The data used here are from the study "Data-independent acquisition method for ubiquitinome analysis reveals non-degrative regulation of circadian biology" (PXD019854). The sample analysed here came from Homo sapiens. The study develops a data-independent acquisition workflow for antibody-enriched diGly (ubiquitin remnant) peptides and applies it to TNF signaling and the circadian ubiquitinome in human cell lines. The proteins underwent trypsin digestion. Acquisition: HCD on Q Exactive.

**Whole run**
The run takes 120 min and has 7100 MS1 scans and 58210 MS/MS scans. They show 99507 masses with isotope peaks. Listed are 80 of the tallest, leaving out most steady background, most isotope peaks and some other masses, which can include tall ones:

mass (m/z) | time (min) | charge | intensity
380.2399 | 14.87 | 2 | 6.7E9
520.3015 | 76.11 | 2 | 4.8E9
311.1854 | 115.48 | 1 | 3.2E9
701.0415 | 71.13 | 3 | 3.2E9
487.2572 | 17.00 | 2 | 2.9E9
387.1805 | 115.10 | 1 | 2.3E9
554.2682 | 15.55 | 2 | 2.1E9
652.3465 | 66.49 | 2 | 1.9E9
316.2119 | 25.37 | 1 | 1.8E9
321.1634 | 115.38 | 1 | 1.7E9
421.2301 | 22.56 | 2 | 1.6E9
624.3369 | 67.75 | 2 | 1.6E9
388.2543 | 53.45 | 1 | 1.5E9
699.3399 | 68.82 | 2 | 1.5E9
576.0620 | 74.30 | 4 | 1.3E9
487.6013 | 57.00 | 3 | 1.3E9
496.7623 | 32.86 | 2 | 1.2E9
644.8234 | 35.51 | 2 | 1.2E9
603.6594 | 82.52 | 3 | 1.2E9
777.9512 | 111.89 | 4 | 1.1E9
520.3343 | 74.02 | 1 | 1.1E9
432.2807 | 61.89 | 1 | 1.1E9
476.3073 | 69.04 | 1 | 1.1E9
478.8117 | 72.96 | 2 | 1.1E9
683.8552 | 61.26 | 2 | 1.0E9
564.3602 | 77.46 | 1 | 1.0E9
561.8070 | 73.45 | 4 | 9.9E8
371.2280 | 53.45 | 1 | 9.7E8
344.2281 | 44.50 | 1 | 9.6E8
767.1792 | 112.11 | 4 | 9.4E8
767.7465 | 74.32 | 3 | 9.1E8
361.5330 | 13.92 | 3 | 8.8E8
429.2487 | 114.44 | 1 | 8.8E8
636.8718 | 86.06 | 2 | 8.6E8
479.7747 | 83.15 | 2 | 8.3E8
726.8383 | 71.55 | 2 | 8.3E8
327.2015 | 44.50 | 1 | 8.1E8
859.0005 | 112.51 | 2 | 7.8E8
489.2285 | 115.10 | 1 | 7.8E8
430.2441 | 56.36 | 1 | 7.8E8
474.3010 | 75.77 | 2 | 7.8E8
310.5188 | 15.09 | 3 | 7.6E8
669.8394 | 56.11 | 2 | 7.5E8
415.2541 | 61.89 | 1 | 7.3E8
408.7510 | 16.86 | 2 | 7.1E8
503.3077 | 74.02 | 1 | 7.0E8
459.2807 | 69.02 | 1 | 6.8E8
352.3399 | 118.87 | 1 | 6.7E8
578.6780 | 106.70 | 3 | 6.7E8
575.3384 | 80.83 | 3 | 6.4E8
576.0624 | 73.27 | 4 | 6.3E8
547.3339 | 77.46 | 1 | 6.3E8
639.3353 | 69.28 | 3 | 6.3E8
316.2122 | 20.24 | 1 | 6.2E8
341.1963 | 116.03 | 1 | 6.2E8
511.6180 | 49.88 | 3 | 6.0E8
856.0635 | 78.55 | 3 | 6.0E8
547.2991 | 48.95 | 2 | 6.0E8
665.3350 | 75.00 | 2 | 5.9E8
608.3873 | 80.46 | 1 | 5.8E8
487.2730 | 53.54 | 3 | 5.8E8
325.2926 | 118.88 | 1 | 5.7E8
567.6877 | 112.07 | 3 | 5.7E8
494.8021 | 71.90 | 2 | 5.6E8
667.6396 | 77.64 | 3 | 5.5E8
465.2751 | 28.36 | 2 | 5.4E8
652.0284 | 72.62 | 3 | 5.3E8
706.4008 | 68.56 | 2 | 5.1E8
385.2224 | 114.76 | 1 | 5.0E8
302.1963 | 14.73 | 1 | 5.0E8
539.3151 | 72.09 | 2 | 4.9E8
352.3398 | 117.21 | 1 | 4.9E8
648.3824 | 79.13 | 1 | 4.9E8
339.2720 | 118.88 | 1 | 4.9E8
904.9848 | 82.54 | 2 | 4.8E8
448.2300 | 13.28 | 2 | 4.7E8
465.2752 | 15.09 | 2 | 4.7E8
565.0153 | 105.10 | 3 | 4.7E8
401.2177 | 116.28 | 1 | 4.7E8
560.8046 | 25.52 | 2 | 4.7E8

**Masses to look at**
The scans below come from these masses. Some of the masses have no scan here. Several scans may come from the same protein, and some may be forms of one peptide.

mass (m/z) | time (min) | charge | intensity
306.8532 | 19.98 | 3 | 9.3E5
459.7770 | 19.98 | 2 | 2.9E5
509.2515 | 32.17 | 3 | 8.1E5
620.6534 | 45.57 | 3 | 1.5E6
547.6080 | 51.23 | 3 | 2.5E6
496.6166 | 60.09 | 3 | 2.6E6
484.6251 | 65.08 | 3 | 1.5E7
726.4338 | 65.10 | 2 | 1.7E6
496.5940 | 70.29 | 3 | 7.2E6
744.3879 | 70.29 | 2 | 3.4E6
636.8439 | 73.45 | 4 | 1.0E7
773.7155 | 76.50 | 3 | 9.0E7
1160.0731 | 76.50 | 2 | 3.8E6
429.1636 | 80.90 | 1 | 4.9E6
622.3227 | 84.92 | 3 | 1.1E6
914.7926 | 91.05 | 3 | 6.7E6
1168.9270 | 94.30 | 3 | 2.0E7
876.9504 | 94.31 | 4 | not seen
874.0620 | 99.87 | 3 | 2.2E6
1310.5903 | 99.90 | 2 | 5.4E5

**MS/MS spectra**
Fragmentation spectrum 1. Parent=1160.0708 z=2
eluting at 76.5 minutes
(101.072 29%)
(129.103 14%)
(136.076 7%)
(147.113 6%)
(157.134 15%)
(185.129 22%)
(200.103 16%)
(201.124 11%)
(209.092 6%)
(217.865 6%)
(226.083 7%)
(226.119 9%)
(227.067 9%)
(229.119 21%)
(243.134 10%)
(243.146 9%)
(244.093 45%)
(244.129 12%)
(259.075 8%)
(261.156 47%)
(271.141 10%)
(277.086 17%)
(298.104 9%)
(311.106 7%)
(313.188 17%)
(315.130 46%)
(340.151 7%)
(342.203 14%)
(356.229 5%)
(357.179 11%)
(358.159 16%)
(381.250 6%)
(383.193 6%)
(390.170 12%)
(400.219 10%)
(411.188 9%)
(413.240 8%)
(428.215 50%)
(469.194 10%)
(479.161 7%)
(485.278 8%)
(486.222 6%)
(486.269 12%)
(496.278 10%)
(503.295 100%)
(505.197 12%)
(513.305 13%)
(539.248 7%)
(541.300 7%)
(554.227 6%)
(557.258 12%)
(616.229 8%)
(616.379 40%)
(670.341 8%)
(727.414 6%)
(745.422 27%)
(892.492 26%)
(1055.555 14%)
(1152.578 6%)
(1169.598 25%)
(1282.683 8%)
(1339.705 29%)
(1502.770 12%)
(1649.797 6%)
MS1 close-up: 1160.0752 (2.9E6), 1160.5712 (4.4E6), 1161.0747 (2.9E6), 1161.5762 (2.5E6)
Sequence: IAQDLEM[+15.9949]YGINYFEIK[+114.0429]NK
Chance of being right: 0.99
Peak labels:
  503.295 y3
  428.215 b4
  261.156 y2
  315.130 internal AQD
  244.093 internal QD
  616.379 y4
  101.072 Imm-Q
  1339.705 y10
  745.422 y5
  892.492 y6
  1169.598 y8
  185.129 b2
  229.119 internal DL
  277.086 internal EM[+15.9949]
  313.188 b3
  358.159 internal DLE
  200.103 internal AQ
  157.134 a2
  1055.555 y7
  129.103 y1-H2O
  513.305 a5
  244.129 y2-NH3
  505.197 internal DLEM[+15.9949]
  1502.770 y11
  486.269 y3-NH3
  390.170 internal LEM[+15.9949]
  201.124 internal DL-CO
  357.179 internal QDL
  400.219 a4
  243.134 internal LE
  243.146 y2-H2O
  411.188 b4-NH3
  259.075 internal EM[+15.9949]-H2O
  1282.683 y9
  670.341 b6
  311.106 internal M[+15.9949]Y
  541.300 b5
  340.151 internal DLE-H2O
  136.076 Imm-Y
  727.414 y5-H2O
  1152.578 y8-NH3
  486.222 internal QDLE
  147.113 y1
  554.227 internal NYFE
  1649.797 y12
  356.229 internal IK[+114.0429]

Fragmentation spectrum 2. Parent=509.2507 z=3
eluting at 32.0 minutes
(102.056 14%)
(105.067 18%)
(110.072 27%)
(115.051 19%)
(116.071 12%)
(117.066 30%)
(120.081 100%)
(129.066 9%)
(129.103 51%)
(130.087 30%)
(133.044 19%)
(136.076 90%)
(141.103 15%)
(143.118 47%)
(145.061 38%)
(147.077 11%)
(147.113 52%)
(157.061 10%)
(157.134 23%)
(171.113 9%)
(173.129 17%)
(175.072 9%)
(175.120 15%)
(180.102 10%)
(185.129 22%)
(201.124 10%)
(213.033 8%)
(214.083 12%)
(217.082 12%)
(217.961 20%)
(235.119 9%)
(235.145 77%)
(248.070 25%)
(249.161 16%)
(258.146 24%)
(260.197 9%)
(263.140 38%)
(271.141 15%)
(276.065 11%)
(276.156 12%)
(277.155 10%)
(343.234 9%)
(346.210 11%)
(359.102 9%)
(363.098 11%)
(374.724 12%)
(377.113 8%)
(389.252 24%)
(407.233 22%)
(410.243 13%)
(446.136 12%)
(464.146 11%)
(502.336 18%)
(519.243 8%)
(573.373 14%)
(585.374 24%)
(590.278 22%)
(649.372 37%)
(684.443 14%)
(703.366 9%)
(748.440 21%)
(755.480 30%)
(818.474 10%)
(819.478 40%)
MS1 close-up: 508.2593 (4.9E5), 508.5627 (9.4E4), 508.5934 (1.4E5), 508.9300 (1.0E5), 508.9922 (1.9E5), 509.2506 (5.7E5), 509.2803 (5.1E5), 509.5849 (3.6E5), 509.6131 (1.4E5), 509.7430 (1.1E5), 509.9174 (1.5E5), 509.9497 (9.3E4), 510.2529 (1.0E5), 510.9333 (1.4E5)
Sequence: GSSC[+57.0215]DTVAVK[+114.0429]M[+15.9949]LK
Chance of being right: 0.99
Peak labels:
  147.113 y1
  129.103 y1-H2O
  819.478 y6
  145.061 b2
  649.372 y4
  117.066 a2
  755.480 y6-CH4SO
  130.087 y1-NH3
  585.374 y4-CH4SO
  407.233 y3
  748.440 y5
  133.044 Imm-C(cam)
  684.443 y5-CH4SO
  410.243 y6++
  214.083 b3-H2O
  374.724 y5++
  363.098 internal SC[+57.0215]D
  464.146 internal SC[+57.0215]DT
  359.102 internal C[+57.0215]DT-H2O
  260.197 y2
  343.234 y3-CH4SO
  377.113 internal C[+57.0215]DT

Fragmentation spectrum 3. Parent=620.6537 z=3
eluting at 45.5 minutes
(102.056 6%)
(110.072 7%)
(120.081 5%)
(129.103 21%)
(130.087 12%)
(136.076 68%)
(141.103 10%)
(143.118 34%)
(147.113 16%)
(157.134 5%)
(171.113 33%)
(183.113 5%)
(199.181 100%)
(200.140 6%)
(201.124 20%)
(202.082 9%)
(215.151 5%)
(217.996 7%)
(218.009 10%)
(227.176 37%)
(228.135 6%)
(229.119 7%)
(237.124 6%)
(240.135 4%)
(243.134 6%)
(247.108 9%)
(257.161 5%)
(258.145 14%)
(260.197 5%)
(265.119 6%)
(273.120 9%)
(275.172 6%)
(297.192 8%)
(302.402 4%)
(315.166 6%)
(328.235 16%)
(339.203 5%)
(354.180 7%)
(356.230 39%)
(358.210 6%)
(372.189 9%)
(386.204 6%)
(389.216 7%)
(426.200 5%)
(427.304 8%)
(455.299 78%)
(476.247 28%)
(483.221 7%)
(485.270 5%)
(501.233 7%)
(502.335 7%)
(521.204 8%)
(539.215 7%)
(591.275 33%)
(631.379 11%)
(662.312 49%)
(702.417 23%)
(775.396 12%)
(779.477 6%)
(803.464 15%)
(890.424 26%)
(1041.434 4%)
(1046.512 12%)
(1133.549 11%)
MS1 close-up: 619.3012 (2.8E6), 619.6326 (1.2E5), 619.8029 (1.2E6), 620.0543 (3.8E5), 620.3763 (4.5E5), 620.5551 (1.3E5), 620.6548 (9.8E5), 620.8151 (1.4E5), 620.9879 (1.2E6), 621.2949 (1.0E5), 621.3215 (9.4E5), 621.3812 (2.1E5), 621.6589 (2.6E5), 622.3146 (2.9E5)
Sequence: LLEEK[+114.0429]SGVDLADSNQK
Chance of being right: 0.99
Peak labels:
  199.181 a2
  662.312 y6
  227.176 b2
  591.275 y5
  476.247 y4
  890.424 y8
  129.103 y1-H2O
  147.113 y1
  258.145 y2-NH3
  775.396 y7
  130.087 y1-NH3
  1046.512 y10
  1133.549 y11
  372.189 y3-NH3
  501.233 internal EEK[+114.0429]
  483.221 internal EEK[+114.0429]-H2O
  389.216 y3
  102.056 Imm-E
  275.172 y2
  257.161 y2-H2O

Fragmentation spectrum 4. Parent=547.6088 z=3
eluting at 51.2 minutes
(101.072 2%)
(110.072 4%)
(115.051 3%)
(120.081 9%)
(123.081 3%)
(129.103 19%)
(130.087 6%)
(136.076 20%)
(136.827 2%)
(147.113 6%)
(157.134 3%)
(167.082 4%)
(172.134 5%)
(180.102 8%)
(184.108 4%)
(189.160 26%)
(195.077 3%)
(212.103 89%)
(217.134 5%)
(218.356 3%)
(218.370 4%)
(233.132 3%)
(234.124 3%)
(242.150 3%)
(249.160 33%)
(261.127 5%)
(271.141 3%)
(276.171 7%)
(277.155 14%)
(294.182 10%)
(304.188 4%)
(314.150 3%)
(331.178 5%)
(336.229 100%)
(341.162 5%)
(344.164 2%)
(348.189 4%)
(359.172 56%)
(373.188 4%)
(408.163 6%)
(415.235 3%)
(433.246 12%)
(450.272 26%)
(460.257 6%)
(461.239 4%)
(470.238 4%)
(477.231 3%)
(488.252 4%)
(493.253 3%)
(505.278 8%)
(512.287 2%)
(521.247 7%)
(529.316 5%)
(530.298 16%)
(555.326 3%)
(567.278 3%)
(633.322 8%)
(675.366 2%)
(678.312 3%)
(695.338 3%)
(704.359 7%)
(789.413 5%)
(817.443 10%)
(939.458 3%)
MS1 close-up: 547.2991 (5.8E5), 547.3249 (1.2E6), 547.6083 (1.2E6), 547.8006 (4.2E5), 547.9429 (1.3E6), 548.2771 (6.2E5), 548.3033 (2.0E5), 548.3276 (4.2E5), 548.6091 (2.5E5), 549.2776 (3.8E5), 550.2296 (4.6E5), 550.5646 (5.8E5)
Sequence: AK[+114.0429]LQM[+15.9949]PFQSGEFK
Chance of being right: 0.90
Peak labels:
  129.103 y1-H2O
  277.155 y2-NH3
  294.182 y2
  120.081 Imm-F
  276.171 y2-H2O
  147.113 y1
  130.087 y1-NH3
  470.238 y8++
  567.278 y5
  695.338 y6
  939.458 y8
  555.326 b4
  678.312 y6-NH3
  101.072 Imm-Q

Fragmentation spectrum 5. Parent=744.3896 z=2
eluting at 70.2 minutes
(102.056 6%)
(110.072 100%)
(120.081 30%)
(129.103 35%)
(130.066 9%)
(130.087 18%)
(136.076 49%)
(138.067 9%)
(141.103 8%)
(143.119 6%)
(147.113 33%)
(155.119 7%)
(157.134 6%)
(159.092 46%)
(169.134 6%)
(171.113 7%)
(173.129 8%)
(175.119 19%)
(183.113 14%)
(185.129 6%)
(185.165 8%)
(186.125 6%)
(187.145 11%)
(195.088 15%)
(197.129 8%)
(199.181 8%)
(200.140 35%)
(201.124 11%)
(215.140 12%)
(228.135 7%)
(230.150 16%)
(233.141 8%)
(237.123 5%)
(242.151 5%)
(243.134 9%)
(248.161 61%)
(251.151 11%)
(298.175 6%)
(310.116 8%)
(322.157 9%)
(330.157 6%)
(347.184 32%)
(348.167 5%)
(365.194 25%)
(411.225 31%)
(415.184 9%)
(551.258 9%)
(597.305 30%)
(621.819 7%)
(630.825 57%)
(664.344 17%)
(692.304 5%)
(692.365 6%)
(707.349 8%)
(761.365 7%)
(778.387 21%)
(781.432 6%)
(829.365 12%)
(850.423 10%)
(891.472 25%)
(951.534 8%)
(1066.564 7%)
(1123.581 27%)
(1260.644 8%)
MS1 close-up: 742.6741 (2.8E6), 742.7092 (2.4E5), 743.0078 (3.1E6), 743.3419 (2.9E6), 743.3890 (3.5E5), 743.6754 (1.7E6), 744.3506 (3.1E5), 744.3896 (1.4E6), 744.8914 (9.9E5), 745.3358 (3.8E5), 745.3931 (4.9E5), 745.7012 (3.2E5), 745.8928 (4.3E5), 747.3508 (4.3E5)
Sequence: NLHGDGLAIWYTK
Chance of being right: 0.99
Peak labels:
  110.072 Imm-H
  248.161 y2
  630.825 y11++
  136.076 Imm-Y
  159.092 Imm-W
  200.140 a2
  129.103 y1-H2O
  147.113 y1
  347.184 b3-H2O
  411.225 y3
  597.305 y4
  1123.581 y10
  891.472 b9
  365.194 b3
  778.387 b8
  130.087 y1-NH3
  230.150 y2-H2O
  195.088 internal HG
  251.151 internal LH
  310.116 internal HGD
  1260.644 y11
  707.349 b7
  951.534 y8
  171.113 internal GL
  228.135 b2
  1066.564 y9
  621.819 y11-H2O++
  761.365 b8-NH3
  781.432 y6
  143.119 internal GL-CO
  157.134 internal LA-CO
  185.129 internal LA
  242.151 internal GLA
  348.167 b3-NH3

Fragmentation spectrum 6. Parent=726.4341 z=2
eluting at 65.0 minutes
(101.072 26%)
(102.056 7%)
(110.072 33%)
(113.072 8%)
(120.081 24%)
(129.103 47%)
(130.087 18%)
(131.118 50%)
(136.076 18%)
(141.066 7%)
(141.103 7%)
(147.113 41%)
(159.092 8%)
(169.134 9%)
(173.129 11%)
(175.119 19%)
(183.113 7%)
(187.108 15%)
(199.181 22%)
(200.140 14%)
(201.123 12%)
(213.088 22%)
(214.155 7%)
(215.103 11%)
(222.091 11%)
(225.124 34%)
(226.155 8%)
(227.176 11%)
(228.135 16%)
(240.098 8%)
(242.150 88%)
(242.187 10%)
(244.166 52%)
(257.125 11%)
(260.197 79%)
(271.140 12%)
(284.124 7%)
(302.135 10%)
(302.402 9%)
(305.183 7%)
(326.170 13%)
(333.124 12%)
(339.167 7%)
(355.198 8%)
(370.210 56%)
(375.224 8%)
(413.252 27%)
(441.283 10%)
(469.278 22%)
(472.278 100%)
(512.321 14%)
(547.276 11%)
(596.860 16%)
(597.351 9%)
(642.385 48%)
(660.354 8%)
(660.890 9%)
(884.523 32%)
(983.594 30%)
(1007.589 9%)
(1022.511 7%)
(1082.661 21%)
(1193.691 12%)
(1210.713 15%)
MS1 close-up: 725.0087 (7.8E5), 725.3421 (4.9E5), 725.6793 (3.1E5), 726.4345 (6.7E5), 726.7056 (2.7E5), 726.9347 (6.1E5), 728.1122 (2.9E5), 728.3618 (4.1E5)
Sequence: LQQVVK[+114.0429]GLPDLK
Chance of being right: 0.99
Peak labels:
  472.278 y4
  242.150 b2
  260.197 y2
  370.210 b3
  642.385 y6
  129.103 y1-H2O
  147.113 y1
  225.124 b2-NH3
  884.523 y7
  983.594 y8
  413.252 internal K[+114.0429]GL
  101.072 Imm-Q
  469.278 b4
  213.088 internal PD
  1082.661 y9
  130.087 y1-NH3
  596.860 y10-H2O++
  228.135 internal QV
  1210.713 y10
  200.140 internal QV-CO
  512.321 internal VK[+114.0429]GL
  326.170 internal LPD
  1193.691 y10-NH3
  257.125 internal QQ
  441.283 a4
  242.187 y2-H2O
  597.351 y10-NH3++
  660.890 y11-H2O++
  375.224 y3
  214.155 a2

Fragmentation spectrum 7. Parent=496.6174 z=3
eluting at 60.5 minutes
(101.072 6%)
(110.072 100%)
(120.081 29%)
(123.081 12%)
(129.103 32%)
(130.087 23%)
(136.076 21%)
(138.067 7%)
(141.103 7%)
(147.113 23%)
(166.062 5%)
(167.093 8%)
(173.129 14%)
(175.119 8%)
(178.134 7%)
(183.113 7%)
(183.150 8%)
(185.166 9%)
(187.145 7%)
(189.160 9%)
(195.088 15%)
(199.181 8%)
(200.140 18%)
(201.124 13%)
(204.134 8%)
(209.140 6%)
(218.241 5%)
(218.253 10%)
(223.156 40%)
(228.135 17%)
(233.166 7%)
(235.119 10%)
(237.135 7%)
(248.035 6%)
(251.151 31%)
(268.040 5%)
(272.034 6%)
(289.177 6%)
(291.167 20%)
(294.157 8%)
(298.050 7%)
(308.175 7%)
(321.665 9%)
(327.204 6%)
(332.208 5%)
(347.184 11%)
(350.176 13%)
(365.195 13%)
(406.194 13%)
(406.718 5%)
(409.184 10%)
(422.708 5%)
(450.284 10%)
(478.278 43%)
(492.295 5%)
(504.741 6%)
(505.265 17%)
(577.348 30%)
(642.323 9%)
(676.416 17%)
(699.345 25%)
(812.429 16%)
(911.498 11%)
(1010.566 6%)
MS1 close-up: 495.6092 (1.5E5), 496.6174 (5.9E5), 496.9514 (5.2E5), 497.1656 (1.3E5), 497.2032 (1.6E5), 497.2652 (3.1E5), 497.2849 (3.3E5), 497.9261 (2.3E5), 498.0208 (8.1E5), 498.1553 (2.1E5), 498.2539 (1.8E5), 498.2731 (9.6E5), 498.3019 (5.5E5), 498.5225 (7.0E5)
Sequence: LHLGRVLGYGAFGK
Chance of being right: 0.90
Peak labels:
  110.072 Imm-H
  223.156 a2
  129.103 y1-H2O
  251.151 b2
  120.081 Imm-F
  699.345 y7
  147.113 y1
  130.087 y1-NH3
  136.076 Imm-Y
  676.416 b6
  812.429 y8
  350.176 y7++
  911.498 y9
  321.665 y6++
  642.323 y6
  204.134 y2
  289.177 b5++
  406.718 y8++

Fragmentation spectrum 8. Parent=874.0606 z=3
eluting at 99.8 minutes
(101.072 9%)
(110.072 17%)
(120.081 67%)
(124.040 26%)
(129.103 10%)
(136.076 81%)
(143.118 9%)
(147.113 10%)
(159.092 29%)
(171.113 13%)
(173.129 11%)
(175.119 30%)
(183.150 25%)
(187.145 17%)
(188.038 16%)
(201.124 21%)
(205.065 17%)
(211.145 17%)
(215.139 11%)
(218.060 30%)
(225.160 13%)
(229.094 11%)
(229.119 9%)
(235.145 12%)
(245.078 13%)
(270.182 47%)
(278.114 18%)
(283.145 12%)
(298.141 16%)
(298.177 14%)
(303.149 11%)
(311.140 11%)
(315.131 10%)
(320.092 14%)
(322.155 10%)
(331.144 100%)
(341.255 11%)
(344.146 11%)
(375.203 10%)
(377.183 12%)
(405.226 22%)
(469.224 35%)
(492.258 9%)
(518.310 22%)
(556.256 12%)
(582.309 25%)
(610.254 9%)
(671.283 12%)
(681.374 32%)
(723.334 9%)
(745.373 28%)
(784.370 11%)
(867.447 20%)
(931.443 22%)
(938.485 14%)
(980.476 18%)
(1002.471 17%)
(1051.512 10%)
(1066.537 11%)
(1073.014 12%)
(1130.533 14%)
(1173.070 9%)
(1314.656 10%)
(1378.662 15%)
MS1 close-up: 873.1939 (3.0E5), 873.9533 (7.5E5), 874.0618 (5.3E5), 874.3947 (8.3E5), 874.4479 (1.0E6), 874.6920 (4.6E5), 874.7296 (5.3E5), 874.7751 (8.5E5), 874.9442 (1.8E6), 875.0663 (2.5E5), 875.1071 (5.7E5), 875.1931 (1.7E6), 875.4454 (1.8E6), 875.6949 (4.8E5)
Sequence: GM[+15.9949]DEVYNLFYVNNNWYIFM[+15.9949]R
Chance of being right: 0.90
Peak labels:
  136.076 Imm-Y
  120.081 Imm-F
  469.224 y3
  681.374 y5-CH4SO
  175.119 y1
  159.092 Imm-W
  745.373 y5
  582.309 y4
  405.226 y3-CH4SO
  518.310 y4-CH4SO
  205.065 b2
  320.092 b3
  377.183 internal VYN
  283.145 y4-NH3++
  344.146 internal DEV
  322.155 y2
  375.203 internal NLF

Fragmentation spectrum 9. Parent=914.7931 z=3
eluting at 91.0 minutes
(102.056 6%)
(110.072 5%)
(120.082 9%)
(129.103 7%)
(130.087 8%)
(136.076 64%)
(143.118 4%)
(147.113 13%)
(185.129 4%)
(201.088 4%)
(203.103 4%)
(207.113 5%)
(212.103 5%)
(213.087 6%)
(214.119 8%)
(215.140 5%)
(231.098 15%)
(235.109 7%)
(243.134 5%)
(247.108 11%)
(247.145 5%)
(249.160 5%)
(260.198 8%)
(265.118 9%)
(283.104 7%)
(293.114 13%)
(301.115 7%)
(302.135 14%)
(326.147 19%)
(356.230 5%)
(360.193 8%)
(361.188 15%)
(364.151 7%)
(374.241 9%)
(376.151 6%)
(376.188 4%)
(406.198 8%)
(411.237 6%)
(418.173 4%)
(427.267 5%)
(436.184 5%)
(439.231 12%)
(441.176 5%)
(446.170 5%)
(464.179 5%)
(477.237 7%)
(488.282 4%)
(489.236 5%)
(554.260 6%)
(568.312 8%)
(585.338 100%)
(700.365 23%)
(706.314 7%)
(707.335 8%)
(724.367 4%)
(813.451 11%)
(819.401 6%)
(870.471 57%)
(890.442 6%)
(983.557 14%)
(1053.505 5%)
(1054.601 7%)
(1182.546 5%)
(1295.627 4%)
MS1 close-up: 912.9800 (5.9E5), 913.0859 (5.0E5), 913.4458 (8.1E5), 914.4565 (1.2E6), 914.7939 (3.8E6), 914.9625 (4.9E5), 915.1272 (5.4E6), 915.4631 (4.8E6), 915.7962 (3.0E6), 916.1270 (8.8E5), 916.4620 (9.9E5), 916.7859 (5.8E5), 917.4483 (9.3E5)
Sequence: EGNYK[+114.0429]LAYELYTEALGIDPNNIK
Chance of being right: 0.99
Peak labels:
  585.338 y5
  136.076 Imm-Y
  870.471 y8
  700.365 y6
  326.147 internal PNN
  231.098 internal TE
  302.135 internal TEA
  983.557 y9
  147.113 y1
  293.114 internal YE
  439.231 internal PNNI
  247.108 internal YT-H2O
  813.451 y7
  374.241 y3
  265.118 internal YT
  406.198 internal YEL
  130.087 y1-NH3
  260.198 y2
  568.312 y5-NH3
  1054.601 y10
  477.237 internal LAYE
  364.151 internal AYE
  129.103 y1-H2O
  283.104 b3-H2O
  235.109 internal AY
  301.115 b3
  706.314 b5
  819.401 b6
  890.442 b7
  102.056 a1
  213.087 internal DP
  243.134 internal EL
  212.103 internal PN
  427.267 internal K[+114.0429]LA
  441.176 internal DPNN
  1182.546 b9
  1053.505 b8
  436.184 a4
  464.179 b4
  215.140 internal EL-CO
  207.113 internal AY-CO
  356.230 y3-H2O
  446.170 b4-H2O
  201.088 internal EA
  488.282 y4
  185.129 internal LA
  1295.627 b10
  203.103 internal TE-CO

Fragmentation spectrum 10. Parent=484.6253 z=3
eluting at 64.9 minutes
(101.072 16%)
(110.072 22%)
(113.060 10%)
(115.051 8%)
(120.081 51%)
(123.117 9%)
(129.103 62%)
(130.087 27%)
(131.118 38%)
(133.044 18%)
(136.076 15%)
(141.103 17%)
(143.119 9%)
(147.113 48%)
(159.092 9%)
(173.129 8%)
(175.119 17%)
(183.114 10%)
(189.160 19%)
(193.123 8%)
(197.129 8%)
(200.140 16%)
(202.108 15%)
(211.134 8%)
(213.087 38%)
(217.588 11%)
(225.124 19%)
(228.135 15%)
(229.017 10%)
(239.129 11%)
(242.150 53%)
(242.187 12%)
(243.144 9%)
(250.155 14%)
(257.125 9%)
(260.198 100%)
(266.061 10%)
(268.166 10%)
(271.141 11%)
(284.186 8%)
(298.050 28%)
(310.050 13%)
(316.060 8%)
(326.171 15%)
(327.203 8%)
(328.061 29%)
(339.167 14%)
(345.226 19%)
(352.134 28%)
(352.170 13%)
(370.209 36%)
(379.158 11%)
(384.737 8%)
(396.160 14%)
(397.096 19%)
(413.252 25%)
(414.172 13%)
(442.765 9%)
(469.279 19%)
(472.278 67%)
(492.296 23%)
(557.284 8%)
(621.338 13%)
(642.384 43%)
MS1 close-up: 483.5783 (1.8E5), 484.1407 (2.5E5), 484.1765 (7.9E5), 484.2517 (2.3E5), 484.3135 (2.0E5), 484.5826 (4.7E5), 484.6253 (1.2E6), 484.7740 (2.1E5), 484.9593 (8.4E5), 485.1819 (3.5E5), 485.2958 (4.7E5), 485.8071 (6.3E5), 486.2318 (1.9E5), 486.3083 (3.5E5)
Same neutral mass as scan 6, in a different charge state and at about the same time. Shared peaks include scan 6's b2, b3, b4, y1, y2, y4 and y6.
Sequence: LQQVVK[+114.0429]GLPDLK
Chance of being right: 0.99
Peak labels:
  260.198 y2
  472.278 y4
  129.103 y1-H2O
  242.150 b2
  147.113 y1
  642.384 y6
  370.209 b3
  130.087 y1-NH3
  413.252 internal K[+114.0429]GL
  492.296 y8++
  225.124 b2-NH3
  469.279 b4
  101.072 Imm-Q
  326.171 internal LPD
  242.187 y2-H2O
  268.166 internal GLP
  442.765 y7++
  327.203 internal QVV

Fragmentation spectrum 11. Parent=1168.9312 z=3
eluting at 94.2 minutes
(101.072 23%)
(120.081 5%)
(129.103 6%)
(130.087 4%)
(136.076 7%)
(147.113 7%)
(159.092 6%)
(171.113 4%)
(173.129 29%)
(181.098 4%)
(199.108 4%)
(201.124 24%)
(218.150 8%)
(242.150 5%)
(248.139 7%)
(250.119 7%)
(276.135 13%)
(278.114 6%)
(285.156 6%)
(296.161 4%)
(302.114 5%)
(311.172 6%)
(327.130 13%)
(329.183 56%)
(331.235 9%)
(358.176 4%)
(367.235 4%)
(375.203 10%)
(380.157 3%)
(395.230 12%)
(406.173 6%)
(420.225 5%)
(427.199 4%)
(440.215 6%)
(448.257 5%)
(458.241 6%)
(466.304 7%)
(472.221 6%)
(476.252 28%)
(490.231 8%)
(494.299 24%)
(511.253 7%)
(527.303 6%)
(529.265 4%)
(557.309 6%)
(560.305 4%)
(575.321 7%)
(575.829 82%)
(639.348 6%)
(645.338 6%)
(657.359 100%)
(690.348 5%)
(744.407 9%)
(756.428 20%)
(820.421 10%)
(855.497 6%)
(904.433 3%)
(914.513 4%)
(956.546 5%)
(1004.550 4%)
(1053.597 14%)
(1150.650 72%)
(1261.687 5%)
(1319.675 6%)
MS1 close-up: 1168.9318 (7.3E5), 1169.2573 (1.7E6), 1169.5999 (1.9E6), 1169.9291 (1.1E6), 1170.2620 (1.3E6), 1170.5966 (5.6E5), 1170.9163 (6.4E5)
Sequence: SIQFVDWC[+57.0215]PTGFK[+114.0429]VGINYQPPTVVPGGDLAK
Chance of being right: 0.99
Peak labels:
  657.359 y7
  575.829 y12++
  1150.650 y12
  329.183 b3
  173.129 a2
  476.252 b4
  494.299 internal PPTVV
  201.124 b2
  101.072 Imm-Q
  756.428 y8
  1053.597 y11
  276.135 internal QF
  327.130 internal PGGD
  395.230 internal PPTV
  375.203 internal QFV
  331.235 y3
  744.407 internal PTGFK[+114.0429]V
  490.231 internal QFVD
  218.150 y2
  147.113 y1
  575.321 b5
  248.139 internal QF-CO
  250.119 internal NY-CO
  511.253 internal PGGDLA
  136.076 Imm-Y
  278.114 internal NY
  527.303 y11++
  458.241 b4-H2O
  639.348 y7-H2O
  285.156 internal GIN
  440.215 internal PGGDL
  311.172 b3-H2O
  645.338 internal PTGFK[+114.0429]
  855.497 y9
  129.103 y1-H2O
  159.092 Imm-W
  406.173 internal NYQ
  557.309 b5-H2O
  956.546 y10
  1261.687 y13-NH3
  120.081 Imm-F
  242.150 internal IQ
  448.257 a4
  690.348 b6
  302.114 internal DW
  181.098 internal PT-H2O
  171.113 internal GI
  296.161 internal PPT
  560.305 y6
  199.108 internal PT
  130.087 y1-NH3

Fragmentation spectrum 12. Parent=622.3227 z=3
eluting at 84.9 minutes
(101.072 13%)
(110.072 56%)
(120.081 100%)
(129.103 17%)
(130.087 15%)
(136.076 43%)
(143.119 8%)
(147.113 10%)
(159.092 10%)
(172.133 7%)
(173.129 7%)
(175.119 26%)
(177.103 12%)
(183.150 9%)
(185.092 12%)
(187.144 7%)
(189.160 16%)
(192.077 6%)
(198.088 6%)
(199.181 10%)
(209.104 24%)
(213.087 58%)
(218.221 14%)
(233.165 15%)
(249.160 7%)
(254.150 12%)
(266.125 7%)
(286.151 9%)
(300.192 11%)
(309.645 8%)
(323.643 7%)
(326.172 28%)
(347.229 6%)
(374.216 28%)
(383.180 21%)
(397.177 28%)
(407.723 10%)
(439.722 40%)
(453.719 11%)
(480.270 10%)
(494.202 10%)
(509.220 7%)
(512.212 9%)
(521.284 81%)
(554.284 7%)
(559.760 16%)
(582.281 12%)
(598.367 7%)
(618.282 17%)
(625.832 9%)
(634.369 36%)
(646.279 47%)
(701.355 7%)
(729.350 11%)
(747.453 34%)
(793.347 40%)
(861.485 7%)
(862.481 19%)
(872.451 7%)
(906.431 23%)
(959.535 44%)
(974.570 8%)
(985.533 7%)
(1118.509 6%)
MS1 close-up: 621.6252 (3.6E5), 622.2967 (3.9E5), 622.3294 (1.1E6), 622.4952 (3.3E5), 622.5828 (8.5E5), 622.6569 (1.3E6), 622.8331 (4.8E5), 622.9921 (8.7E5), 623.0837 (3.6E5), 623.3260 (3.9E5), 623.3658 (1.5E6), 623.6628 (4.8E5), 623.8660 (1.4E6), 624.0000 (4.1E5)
Sequence: [-17.0265]-QIM[+15.9949]HHFIPDLLFAQR
Chance of being right: 0.99
Peak labels:
  120.081 Imm-F
  521.284 y4
  213.087 internal PD
  110.072 Imm-H
  646.279 b5
  959.535 y8
  793.347 b6
  634.369 y5
  747.453 y6
  326.172 internal IPD
  397.177 b6++
  374.216 y3
  175.119 y1
  906.431 b7
  862.481 y7
  618.282 a5
  559.760 b9++
  101.072 Imm-Q
  582.281 b5-CH4SO
  185.092 internal PD-CO
  729.350 b6-CH4SO
  453.719 b7++
  480.270 y8++
  286.151 y2-NH3
  323.643 b5++
  509.220 b4
  1118.509 b9

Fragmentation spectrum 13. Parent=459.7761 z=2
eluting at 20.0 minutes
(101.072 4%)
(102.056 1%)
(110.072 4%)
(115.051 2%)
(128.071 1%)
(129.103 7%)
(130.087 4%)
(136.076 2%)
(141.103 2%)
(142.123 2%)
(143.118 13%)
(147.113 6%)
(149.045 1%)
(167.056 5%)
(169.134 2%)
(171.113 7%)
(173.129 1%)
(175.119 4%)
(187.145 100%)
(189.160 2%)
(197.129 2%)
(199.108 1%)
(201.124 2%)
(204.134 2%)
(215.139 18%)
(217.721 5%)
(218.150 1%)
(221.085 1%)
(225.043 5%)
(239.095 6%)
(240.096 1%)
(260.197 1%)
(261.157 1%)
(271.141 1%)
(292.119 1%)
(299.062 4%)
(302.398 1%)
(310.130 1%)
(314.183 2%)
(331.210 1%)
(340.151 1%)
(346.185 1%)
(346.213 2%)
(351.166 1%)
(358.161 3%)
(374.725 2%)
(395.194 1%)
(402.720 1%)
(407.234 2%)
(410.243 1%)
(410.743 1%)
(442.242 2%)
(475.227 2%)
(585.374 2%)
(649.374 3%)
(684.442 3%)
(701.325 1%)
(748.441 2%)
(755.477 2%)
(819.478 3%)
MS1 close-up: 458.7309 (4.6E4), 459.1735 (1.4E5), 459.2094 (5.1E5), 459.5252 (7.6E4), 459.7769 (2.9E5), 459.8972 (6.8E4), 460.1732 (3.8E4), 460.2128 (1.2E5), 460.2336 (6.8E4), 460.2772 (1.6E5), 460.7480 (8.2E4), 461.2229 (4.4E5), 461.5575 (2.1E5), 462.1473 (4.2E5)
Against scan 2, this peptide measures about 607.19 Da lighter. Shared peaks include scan 2's y1, y2, y3, y4, y5, y5++, y6 and y6++.
Sequence: VAVK[+114.0429]M[+15.9949]LK
Chance of being right: 0.85
Lower-ranked matches: VAVK[+114.0429]M[+15.9949]IK (0.10)
Peak labels (best match):
  143.118 a2
  129.103 y1-H2O
  171.113 b2
  147.113 y1
  130.087 y1-NH3
  819.478 y6
  684.442 y5-CH4SO
  649.374 y4
  407.234 y3
  585.374 y4-CH4SO
  748.441 y5
  374.725 y5++
  755.477 y6-CH4SO
  260.197 y2
  410.243 y6++

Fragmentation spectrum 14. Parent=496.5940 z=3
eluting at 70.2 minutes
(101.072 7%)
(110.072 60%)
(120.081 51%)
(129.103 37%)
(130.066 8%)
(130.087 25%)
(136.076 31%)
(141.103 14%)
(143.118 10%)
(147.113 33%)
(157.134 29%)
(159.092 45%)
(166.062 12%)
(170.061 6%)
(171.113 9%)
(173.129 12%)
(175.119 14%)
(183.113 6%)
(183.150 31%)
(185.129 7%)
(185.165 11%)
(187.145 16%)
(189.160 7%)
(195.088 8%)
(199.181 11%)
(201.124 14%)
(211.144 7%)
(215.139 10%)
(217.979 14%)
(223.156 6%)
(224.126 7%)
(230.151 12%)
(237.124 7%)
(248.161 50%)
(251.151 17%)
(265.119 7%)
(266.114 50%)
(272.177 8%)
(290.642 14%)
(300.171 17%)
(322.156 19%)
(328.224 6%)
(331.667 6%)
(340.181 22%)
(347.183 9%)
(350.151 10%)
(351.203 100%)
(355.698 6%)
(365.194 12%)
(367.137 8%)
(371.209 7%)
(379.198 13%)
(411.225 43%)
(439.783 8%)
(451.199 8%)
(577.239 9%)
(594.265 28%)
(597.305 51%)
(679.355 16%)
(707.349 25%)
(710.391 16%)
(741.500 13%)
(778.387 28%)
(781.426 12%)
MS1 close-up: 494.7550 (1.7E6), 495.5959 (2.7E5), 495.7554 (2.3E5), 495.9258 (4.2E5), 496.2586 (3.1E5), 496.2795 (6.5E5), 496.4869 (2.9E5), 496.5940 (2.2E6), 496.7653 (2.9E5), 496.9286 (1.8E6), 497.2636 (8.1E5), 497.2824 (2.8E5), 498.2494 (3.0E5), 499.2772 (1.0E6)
Same neutral mass as scan 5, in a different charge state and at about the same time. Shared peaks include scan 5's b3, b7, b8, y1, y2, y3, y4 and y6.
Sequence: NLHGDGLAIWYTK
Chance of being right: 0.99
Peak labels:
  110.072 Imm-H
  597.305 y4
  248.161 y2
  159.092 Imm-W
  411.225 y3
  129.103 y1-H2O
  147.113 y1
  136.076 Imm-Y
  157.134 internal LA-CO
  594.265 b6
  778.387 b8
  130.087 y1-NH3
  707.349 b7
  322.156 internal WY-CO
  300.171 internal IW
  251.151 internal LH
  710.391 y5
  679.355 a7
  290.642 y4-NH3++
  365.194 b3
  781.426 y6
  230.151 y2-H2O
  143.118 internal GL-CO
  350.151 internal WY
  347.183 b3-H2O
  577.239 b6-NH3
  171.113 internal GL
  451.199 internal WYT
  195.088 internal HG
  367.137 internal HGDG
  272.177 internal IW-CO
  265.119 internal YT
  185.129 internal LA
  237.124 internal YT-CO
  371.209 internal AIW
  223.156 internal LH-CO
  355.698 y5++

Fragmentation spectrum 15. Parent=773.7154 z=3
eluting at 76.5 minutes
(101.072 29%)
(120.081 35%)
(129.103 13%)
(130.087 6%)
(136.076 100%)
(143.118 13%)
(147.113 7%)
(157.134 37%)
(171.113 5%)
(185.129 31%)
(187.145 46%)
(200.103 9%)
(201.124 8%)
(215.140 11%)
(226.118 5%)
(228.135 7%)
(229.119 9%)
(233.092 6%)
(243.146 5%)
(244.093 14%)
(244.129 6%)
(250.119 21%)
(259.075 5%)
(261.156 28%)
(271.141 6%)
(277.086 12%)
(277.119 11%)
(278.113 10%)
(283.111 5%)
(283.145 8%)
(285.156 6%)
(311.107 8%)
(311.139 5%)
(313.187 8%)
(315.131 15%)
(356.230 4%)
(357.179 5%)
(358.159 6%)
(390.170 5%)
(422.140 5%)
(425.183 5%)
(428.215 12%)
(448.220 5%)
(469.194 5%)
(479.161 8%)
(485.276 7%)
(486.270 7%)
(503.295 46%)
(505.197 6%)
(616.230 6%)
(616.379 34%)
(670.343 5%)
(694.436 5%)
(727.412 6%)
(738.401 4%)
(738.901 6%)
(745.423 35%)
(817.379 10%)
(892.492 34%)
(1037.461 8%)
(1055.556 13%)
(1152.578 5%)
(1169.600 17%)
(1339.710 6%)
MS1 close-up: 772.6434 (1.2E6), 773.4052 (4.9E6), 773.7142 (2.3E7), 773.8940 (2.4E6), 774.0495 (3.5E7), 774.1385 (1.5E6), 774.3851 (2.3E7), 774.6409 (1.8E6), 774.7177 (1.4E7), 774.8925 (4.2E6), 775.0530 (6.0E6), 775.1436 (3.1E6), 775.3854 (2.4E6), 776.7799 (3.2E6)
The same neutral mass as scan 1, in a different charge state and at about the same time. The peaks in common include that scan's y2, y3, y4, y5, y6, y7, y8 and y10.
Sequence: IAQDLEM[+15.9949]YGINYFEIK[+114.0429]NK
Chance of being right: 0.99
Peak labels:
  136.076 Imm-Y
  503.295 y3
  157.134 a2
  745.423 y5
  120.081 Imm-F
  892.492 y6
  616.379 y4
  185.129 b2
  101.072 Imm-Q
  261.156 y2
  250.119 internal NY-CO
  1169.600 y8
  315.131 internal AQD
  244.093 internal QD
  1055.556 y7
  143.118 internal GI-CO
  129.103 y1-H2O
  428.215 b4
  277.086 internal EM[+15.9949]
  277.119 internal FE
  817.379 b7
  278.113 internal NY
  229.119 internal DL
  200.103 internal AQ
  201.124 internal DL-CO
  1037.461 b9
  313.187 b3
  283.145 internal YF-CO
  311.107 internal M[+15.9949]Y
  228.135 internal IN
  485.276 internal EIK[+114.0429]
  486.270 y3-NH3
  147.113 y1
  358.159 internal DLE
  727.412 y5-H2O
  130.087 y1-NH3
  285.156 internal GIN
  505.197 internal DLEM[+15.9949]
  1339.710 y10
  244.129 y2-NH3
  390.170 internal LEM[+15.9949]
  448.220 internal YGIN
  259.075 internal EM[+15.9949]-H2O
  670.343 b6
  283.111 internal M[+15.9949]Y-CO
  171.113 internal GI
  357.179 internal QDL
  425.183 internal NYF
  311.139 internal YF
  1152.578 y8-NH3
  243.146 y2-H2O
  356.230 internal IK[+114.0429]

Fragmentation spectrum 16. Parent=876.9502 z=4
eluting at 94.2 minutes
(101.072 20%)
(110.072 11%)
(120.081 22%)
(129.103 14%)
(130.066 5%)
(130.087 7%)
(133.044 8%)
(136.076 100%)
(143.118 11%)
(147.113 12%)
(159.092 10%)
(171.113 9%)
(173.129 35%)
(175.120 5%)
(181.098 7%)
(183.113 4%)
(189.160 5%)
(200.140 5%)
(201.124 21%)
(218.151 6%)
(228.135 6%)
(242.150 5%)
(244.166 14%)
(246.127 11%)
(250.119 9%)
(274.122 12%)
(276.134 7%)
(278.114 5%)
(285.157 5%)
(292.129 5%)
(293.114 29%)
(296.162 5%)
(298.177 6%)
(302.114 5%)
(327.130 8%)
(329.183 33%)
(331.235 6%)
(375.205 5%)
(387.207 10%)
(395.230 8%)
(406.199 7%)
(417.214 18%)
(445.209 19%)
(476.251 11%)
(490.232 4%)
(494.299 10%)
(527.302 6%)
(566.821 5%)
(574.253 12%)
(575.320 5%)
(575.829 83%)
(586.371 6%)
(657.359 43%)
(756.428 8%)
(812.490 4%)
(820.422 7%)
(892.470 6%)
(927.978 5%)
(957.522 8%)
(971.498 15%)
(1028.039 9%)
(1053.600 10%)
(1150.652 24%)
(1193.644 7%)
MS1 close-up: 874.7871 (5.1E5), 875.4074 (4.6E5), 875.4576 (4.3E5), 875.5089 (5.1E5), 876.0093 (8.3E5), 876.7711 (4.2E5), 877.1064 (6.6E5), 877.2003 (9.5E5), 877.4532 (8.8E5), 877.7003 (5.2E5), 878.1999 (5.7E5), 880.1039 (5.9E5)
The same neutral mass as scan 11, in a different charge state and at about the same time. Recurring here: scan 11's y2, y3, y7, y8, y11, y11++, y12 and y12++.
Sequence: SIQFVDWC[+57.0215]PTGFK[+114.0429]VGINYQPPTVVPGGDLAK
Chance of being right: 0.90
Peak labels:
  136.076 Imm-Y
  575.829 y12++
  657.359 y7
  173.129 a2
  329.183 b3
  1150.652 y12
  120.081 Imm-F
  201.124 b2
  101.072 Imm-Q
  129.103 y1-H2O
  147.113 y1
  274.122 internal DW-CO
  476.251 b4
  143.118 internal GI-CO
  159.092 Imm-W
  494.299 internal PPTVV
  1053.600 y11
  171.113 internal GI
  250.119 internal NY-CO
  133.044 Imm-C(cam)
  756.428 y8
  395.230 internal PPTV
  327.130 internal PGGD
  130.087 y1-NH3
  276.134 internal QF
  218.151 y2
  527.302 y11++
  228.135 internal IN
  331.235 y3
  298.177 internal PTV
  566.821 y12-H2O++
  292.129 internal YQ
  375.205 internal QFV
  302.114 internal DW
  242.150 internal IQ
  278.114 internal NY
  296.162 internal PPT
  200.140 y2-H2O
  285.157 internal GIN
  575.320 b5
  490.232 internal QFVD
  183.113 b2-H2O

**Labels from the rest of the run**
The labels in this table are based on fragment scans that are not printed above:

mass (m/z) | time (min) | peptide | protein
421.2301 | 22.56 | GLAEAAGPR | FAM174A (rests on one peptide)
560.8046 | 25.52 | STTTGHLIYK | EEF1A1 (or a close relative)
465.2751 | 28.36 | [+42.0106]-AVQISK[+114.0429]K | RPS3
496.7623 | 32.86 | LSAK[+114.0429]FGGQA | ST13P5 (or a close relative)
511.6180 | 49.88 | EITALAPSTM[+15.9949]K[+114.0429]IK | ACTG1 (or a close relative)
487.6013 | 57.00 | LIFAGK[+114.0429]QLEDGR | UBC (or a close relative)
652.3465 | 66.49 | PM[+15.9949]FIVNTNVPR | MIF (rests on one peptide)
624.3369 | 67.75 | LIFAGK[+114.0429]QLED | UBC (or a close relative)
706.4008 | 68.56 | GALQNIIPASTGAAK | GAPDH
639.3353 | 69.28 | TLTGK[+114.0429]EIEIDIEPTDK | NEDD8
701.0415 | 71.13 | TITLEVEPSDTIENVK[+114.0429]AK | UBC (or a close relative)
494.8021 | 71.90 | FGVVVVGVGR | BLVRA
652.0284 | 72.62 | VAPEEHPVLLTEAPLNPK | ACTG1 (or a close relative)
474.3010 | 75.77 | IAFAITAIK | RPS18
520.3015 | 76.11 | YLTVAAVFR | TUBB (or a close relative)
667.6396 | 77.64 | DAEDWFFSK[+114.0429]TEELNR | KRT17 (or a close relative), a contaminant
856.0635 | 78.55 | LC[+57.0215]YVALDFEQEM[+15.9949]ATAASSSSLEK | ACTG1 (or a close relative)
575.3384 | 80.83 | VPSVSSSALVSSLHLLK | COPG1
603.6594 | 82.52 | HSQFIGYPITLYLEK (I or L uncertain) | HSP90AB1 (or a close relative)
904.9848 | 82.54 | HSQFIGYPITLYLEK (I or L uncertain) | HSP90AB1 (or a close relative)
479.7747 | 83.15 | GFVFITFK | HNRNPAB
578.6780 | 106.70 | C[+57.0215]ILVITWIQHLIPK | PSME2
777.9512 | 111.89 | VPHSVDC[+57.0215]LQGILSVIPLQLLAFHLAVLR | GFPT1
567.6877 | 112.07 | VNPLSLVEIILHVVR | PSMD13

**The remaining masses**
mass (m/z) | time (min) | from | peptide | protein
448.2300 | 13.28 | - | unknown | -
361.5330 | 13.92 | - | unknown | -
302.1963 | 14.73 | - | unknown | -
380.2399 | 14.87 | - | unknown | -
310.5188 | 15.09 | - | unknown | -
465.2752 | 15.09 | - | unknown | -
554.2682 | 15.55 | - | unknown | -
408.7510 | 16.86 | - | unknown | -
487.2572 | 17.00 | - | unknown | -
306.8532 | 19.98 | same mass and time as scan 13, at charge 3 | VAVK[+114.0429]M[+15.9949]LK | FLT4 (or a close relative)
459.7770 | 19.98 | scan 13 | VAVK[+114.0429]M[+15.9949]LK | FLT4 (or a close relative)
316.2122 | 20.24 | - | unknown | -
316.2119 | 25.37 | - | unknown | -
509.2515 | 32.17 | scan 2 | GSSC[+57.0215]DTVAVK[+114.0429]M[+15.9949]LK | FLT4
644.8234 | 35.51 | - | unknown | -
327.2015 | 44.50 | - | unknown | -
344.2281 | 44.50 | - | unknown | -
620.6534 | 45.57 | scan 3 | LLEEK[+114.0429]SGVDLADSNQK | FLT4
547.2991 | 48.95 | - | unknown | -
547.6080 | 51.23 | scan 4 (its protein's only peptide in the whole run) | AK[+114.0429]LQM[+15.9949]PFQSGEFK | POLRMT (rests on one peptide)
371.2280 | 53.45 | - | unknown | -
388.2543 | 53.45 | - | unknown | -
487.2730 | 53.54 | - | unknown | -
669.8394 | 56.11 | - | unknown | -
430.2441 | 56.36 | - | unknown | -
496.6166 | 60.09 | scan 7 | LHLGRVLGYGAFGK | FLT4
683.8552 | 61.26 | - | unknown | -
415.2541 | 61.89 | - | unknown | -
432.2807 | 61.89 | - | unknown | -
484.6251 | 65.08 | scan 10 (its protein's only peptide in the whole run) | LQQVVK[+114.0429]GLPDLK | AACS (rests on one peptide)
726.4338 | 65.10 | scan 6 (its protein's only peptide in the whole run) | LQQVVK[+114.0429]GLPDLK | AACS (rests on one peptide)
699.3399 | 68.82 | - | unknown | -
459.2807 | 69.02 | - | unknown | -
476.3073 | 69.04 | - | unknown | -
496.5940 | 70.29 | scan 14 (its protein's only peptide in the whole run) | NLHGDGLAIWYTK | LMAN2L (rests on one peptide)
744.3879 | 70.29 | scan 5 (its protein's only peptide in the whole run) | NLHGDGLAIWYTK | LMAN2L (rests on one peptide)
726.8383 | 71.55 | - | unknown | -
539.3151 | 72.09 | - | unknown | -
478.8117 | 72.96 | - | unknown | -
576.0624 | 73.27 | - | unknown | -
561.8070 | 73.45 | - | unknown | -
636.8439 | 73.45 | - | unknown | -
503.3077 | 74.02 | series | probably an ethoxylated polymer, in a series with steps of C2H4O | -
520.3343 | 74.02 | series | probably an ethoxylated polymer, in a series with steps of C2H4O | -
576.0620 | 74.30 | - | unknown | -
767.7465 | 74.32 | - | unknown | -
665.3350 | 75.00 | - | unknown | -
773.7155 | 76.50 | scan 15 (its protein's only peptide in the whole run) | IAQDLEM[+15.9949]YGINYFEIK[+114.0429]NK | EZR (rests on one peptide)
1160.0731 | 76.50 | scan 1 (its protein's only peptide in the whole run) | IAQDLEM[+15.9949]YGINYFEIK[+114.0429]NK | EZR (rests on one peptide)
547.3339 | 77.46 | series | probably an ethoxylated polymer, in a series with steps of C2H4O | -
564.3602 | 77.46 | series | probably an ethoxylated polymer, in a series with steps of C2H4O | -
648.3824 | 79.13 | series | probably an ethoxylated polymer, in a series with steps of C2H4O | -
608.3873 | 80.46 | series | probably an ethoxylated polymer, in a series with steps of C2H4O | -
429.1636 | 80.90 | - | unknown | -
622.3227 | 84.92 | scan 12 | [-17.0265]-QIM[+15.9949]HHFIPDLLFAQR | SIN3A
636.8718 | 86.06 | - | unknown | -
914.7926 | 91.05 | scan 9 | EGNYK[+114.0429]LAYELYTEALGIDPNNIK | DNAJC7
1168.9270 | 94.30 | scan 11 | SIQFVDWC[+57.0215]PTGFK[+114.0429]VGINYQPPTVVPGGDLAK | TUBA1B (or a close relative)
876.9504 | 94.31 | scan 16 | SIQFVDWC[+57.0215]PTGFK[+114.0429]VGINYQPPTVVPGGDLAK | TUBA1B (or a close relative)
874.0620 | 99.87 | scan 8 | GM[+15.9949]DEVYNLFYVNNNWYIFM[+15.9949]R | SIN3A
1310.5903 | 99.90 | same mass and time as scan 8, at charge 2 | GM[+15.9949]DEVYNLFYVNNNWYIFM[+15.9949]R | SIN3A
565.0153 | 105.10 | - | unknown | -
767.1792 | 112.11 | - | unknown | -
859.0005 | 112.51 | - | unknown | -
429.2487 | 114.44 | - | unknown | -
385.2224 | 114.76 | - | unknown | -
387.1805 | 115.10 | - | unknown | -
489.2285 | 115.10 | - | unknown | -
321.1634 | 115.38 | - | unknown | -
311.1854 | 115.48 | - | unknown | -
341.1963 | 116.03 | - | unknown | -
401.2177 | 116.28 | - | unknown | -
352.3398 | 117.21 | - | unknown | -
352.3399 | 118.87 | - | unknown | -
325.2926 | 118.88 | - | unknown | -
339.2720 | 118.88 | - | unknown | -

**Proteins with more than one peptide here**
- Scans 2, 3, 7 and 13: 4 peptides of Vascular endothelial growth factor receptor 3 (FLT4, P35916). These scans cover residues 717-732, 845-858 and 870-882 of its 1363 residues. 1 of the peptides could also come from a close relative.
- Scans 8 and 12: 2 peptides of Paired amphipathic helix protein Sin3a (SIN3A, Q96ST3). These scans cover residues 814-828 and 878-897 of its 1273 residues.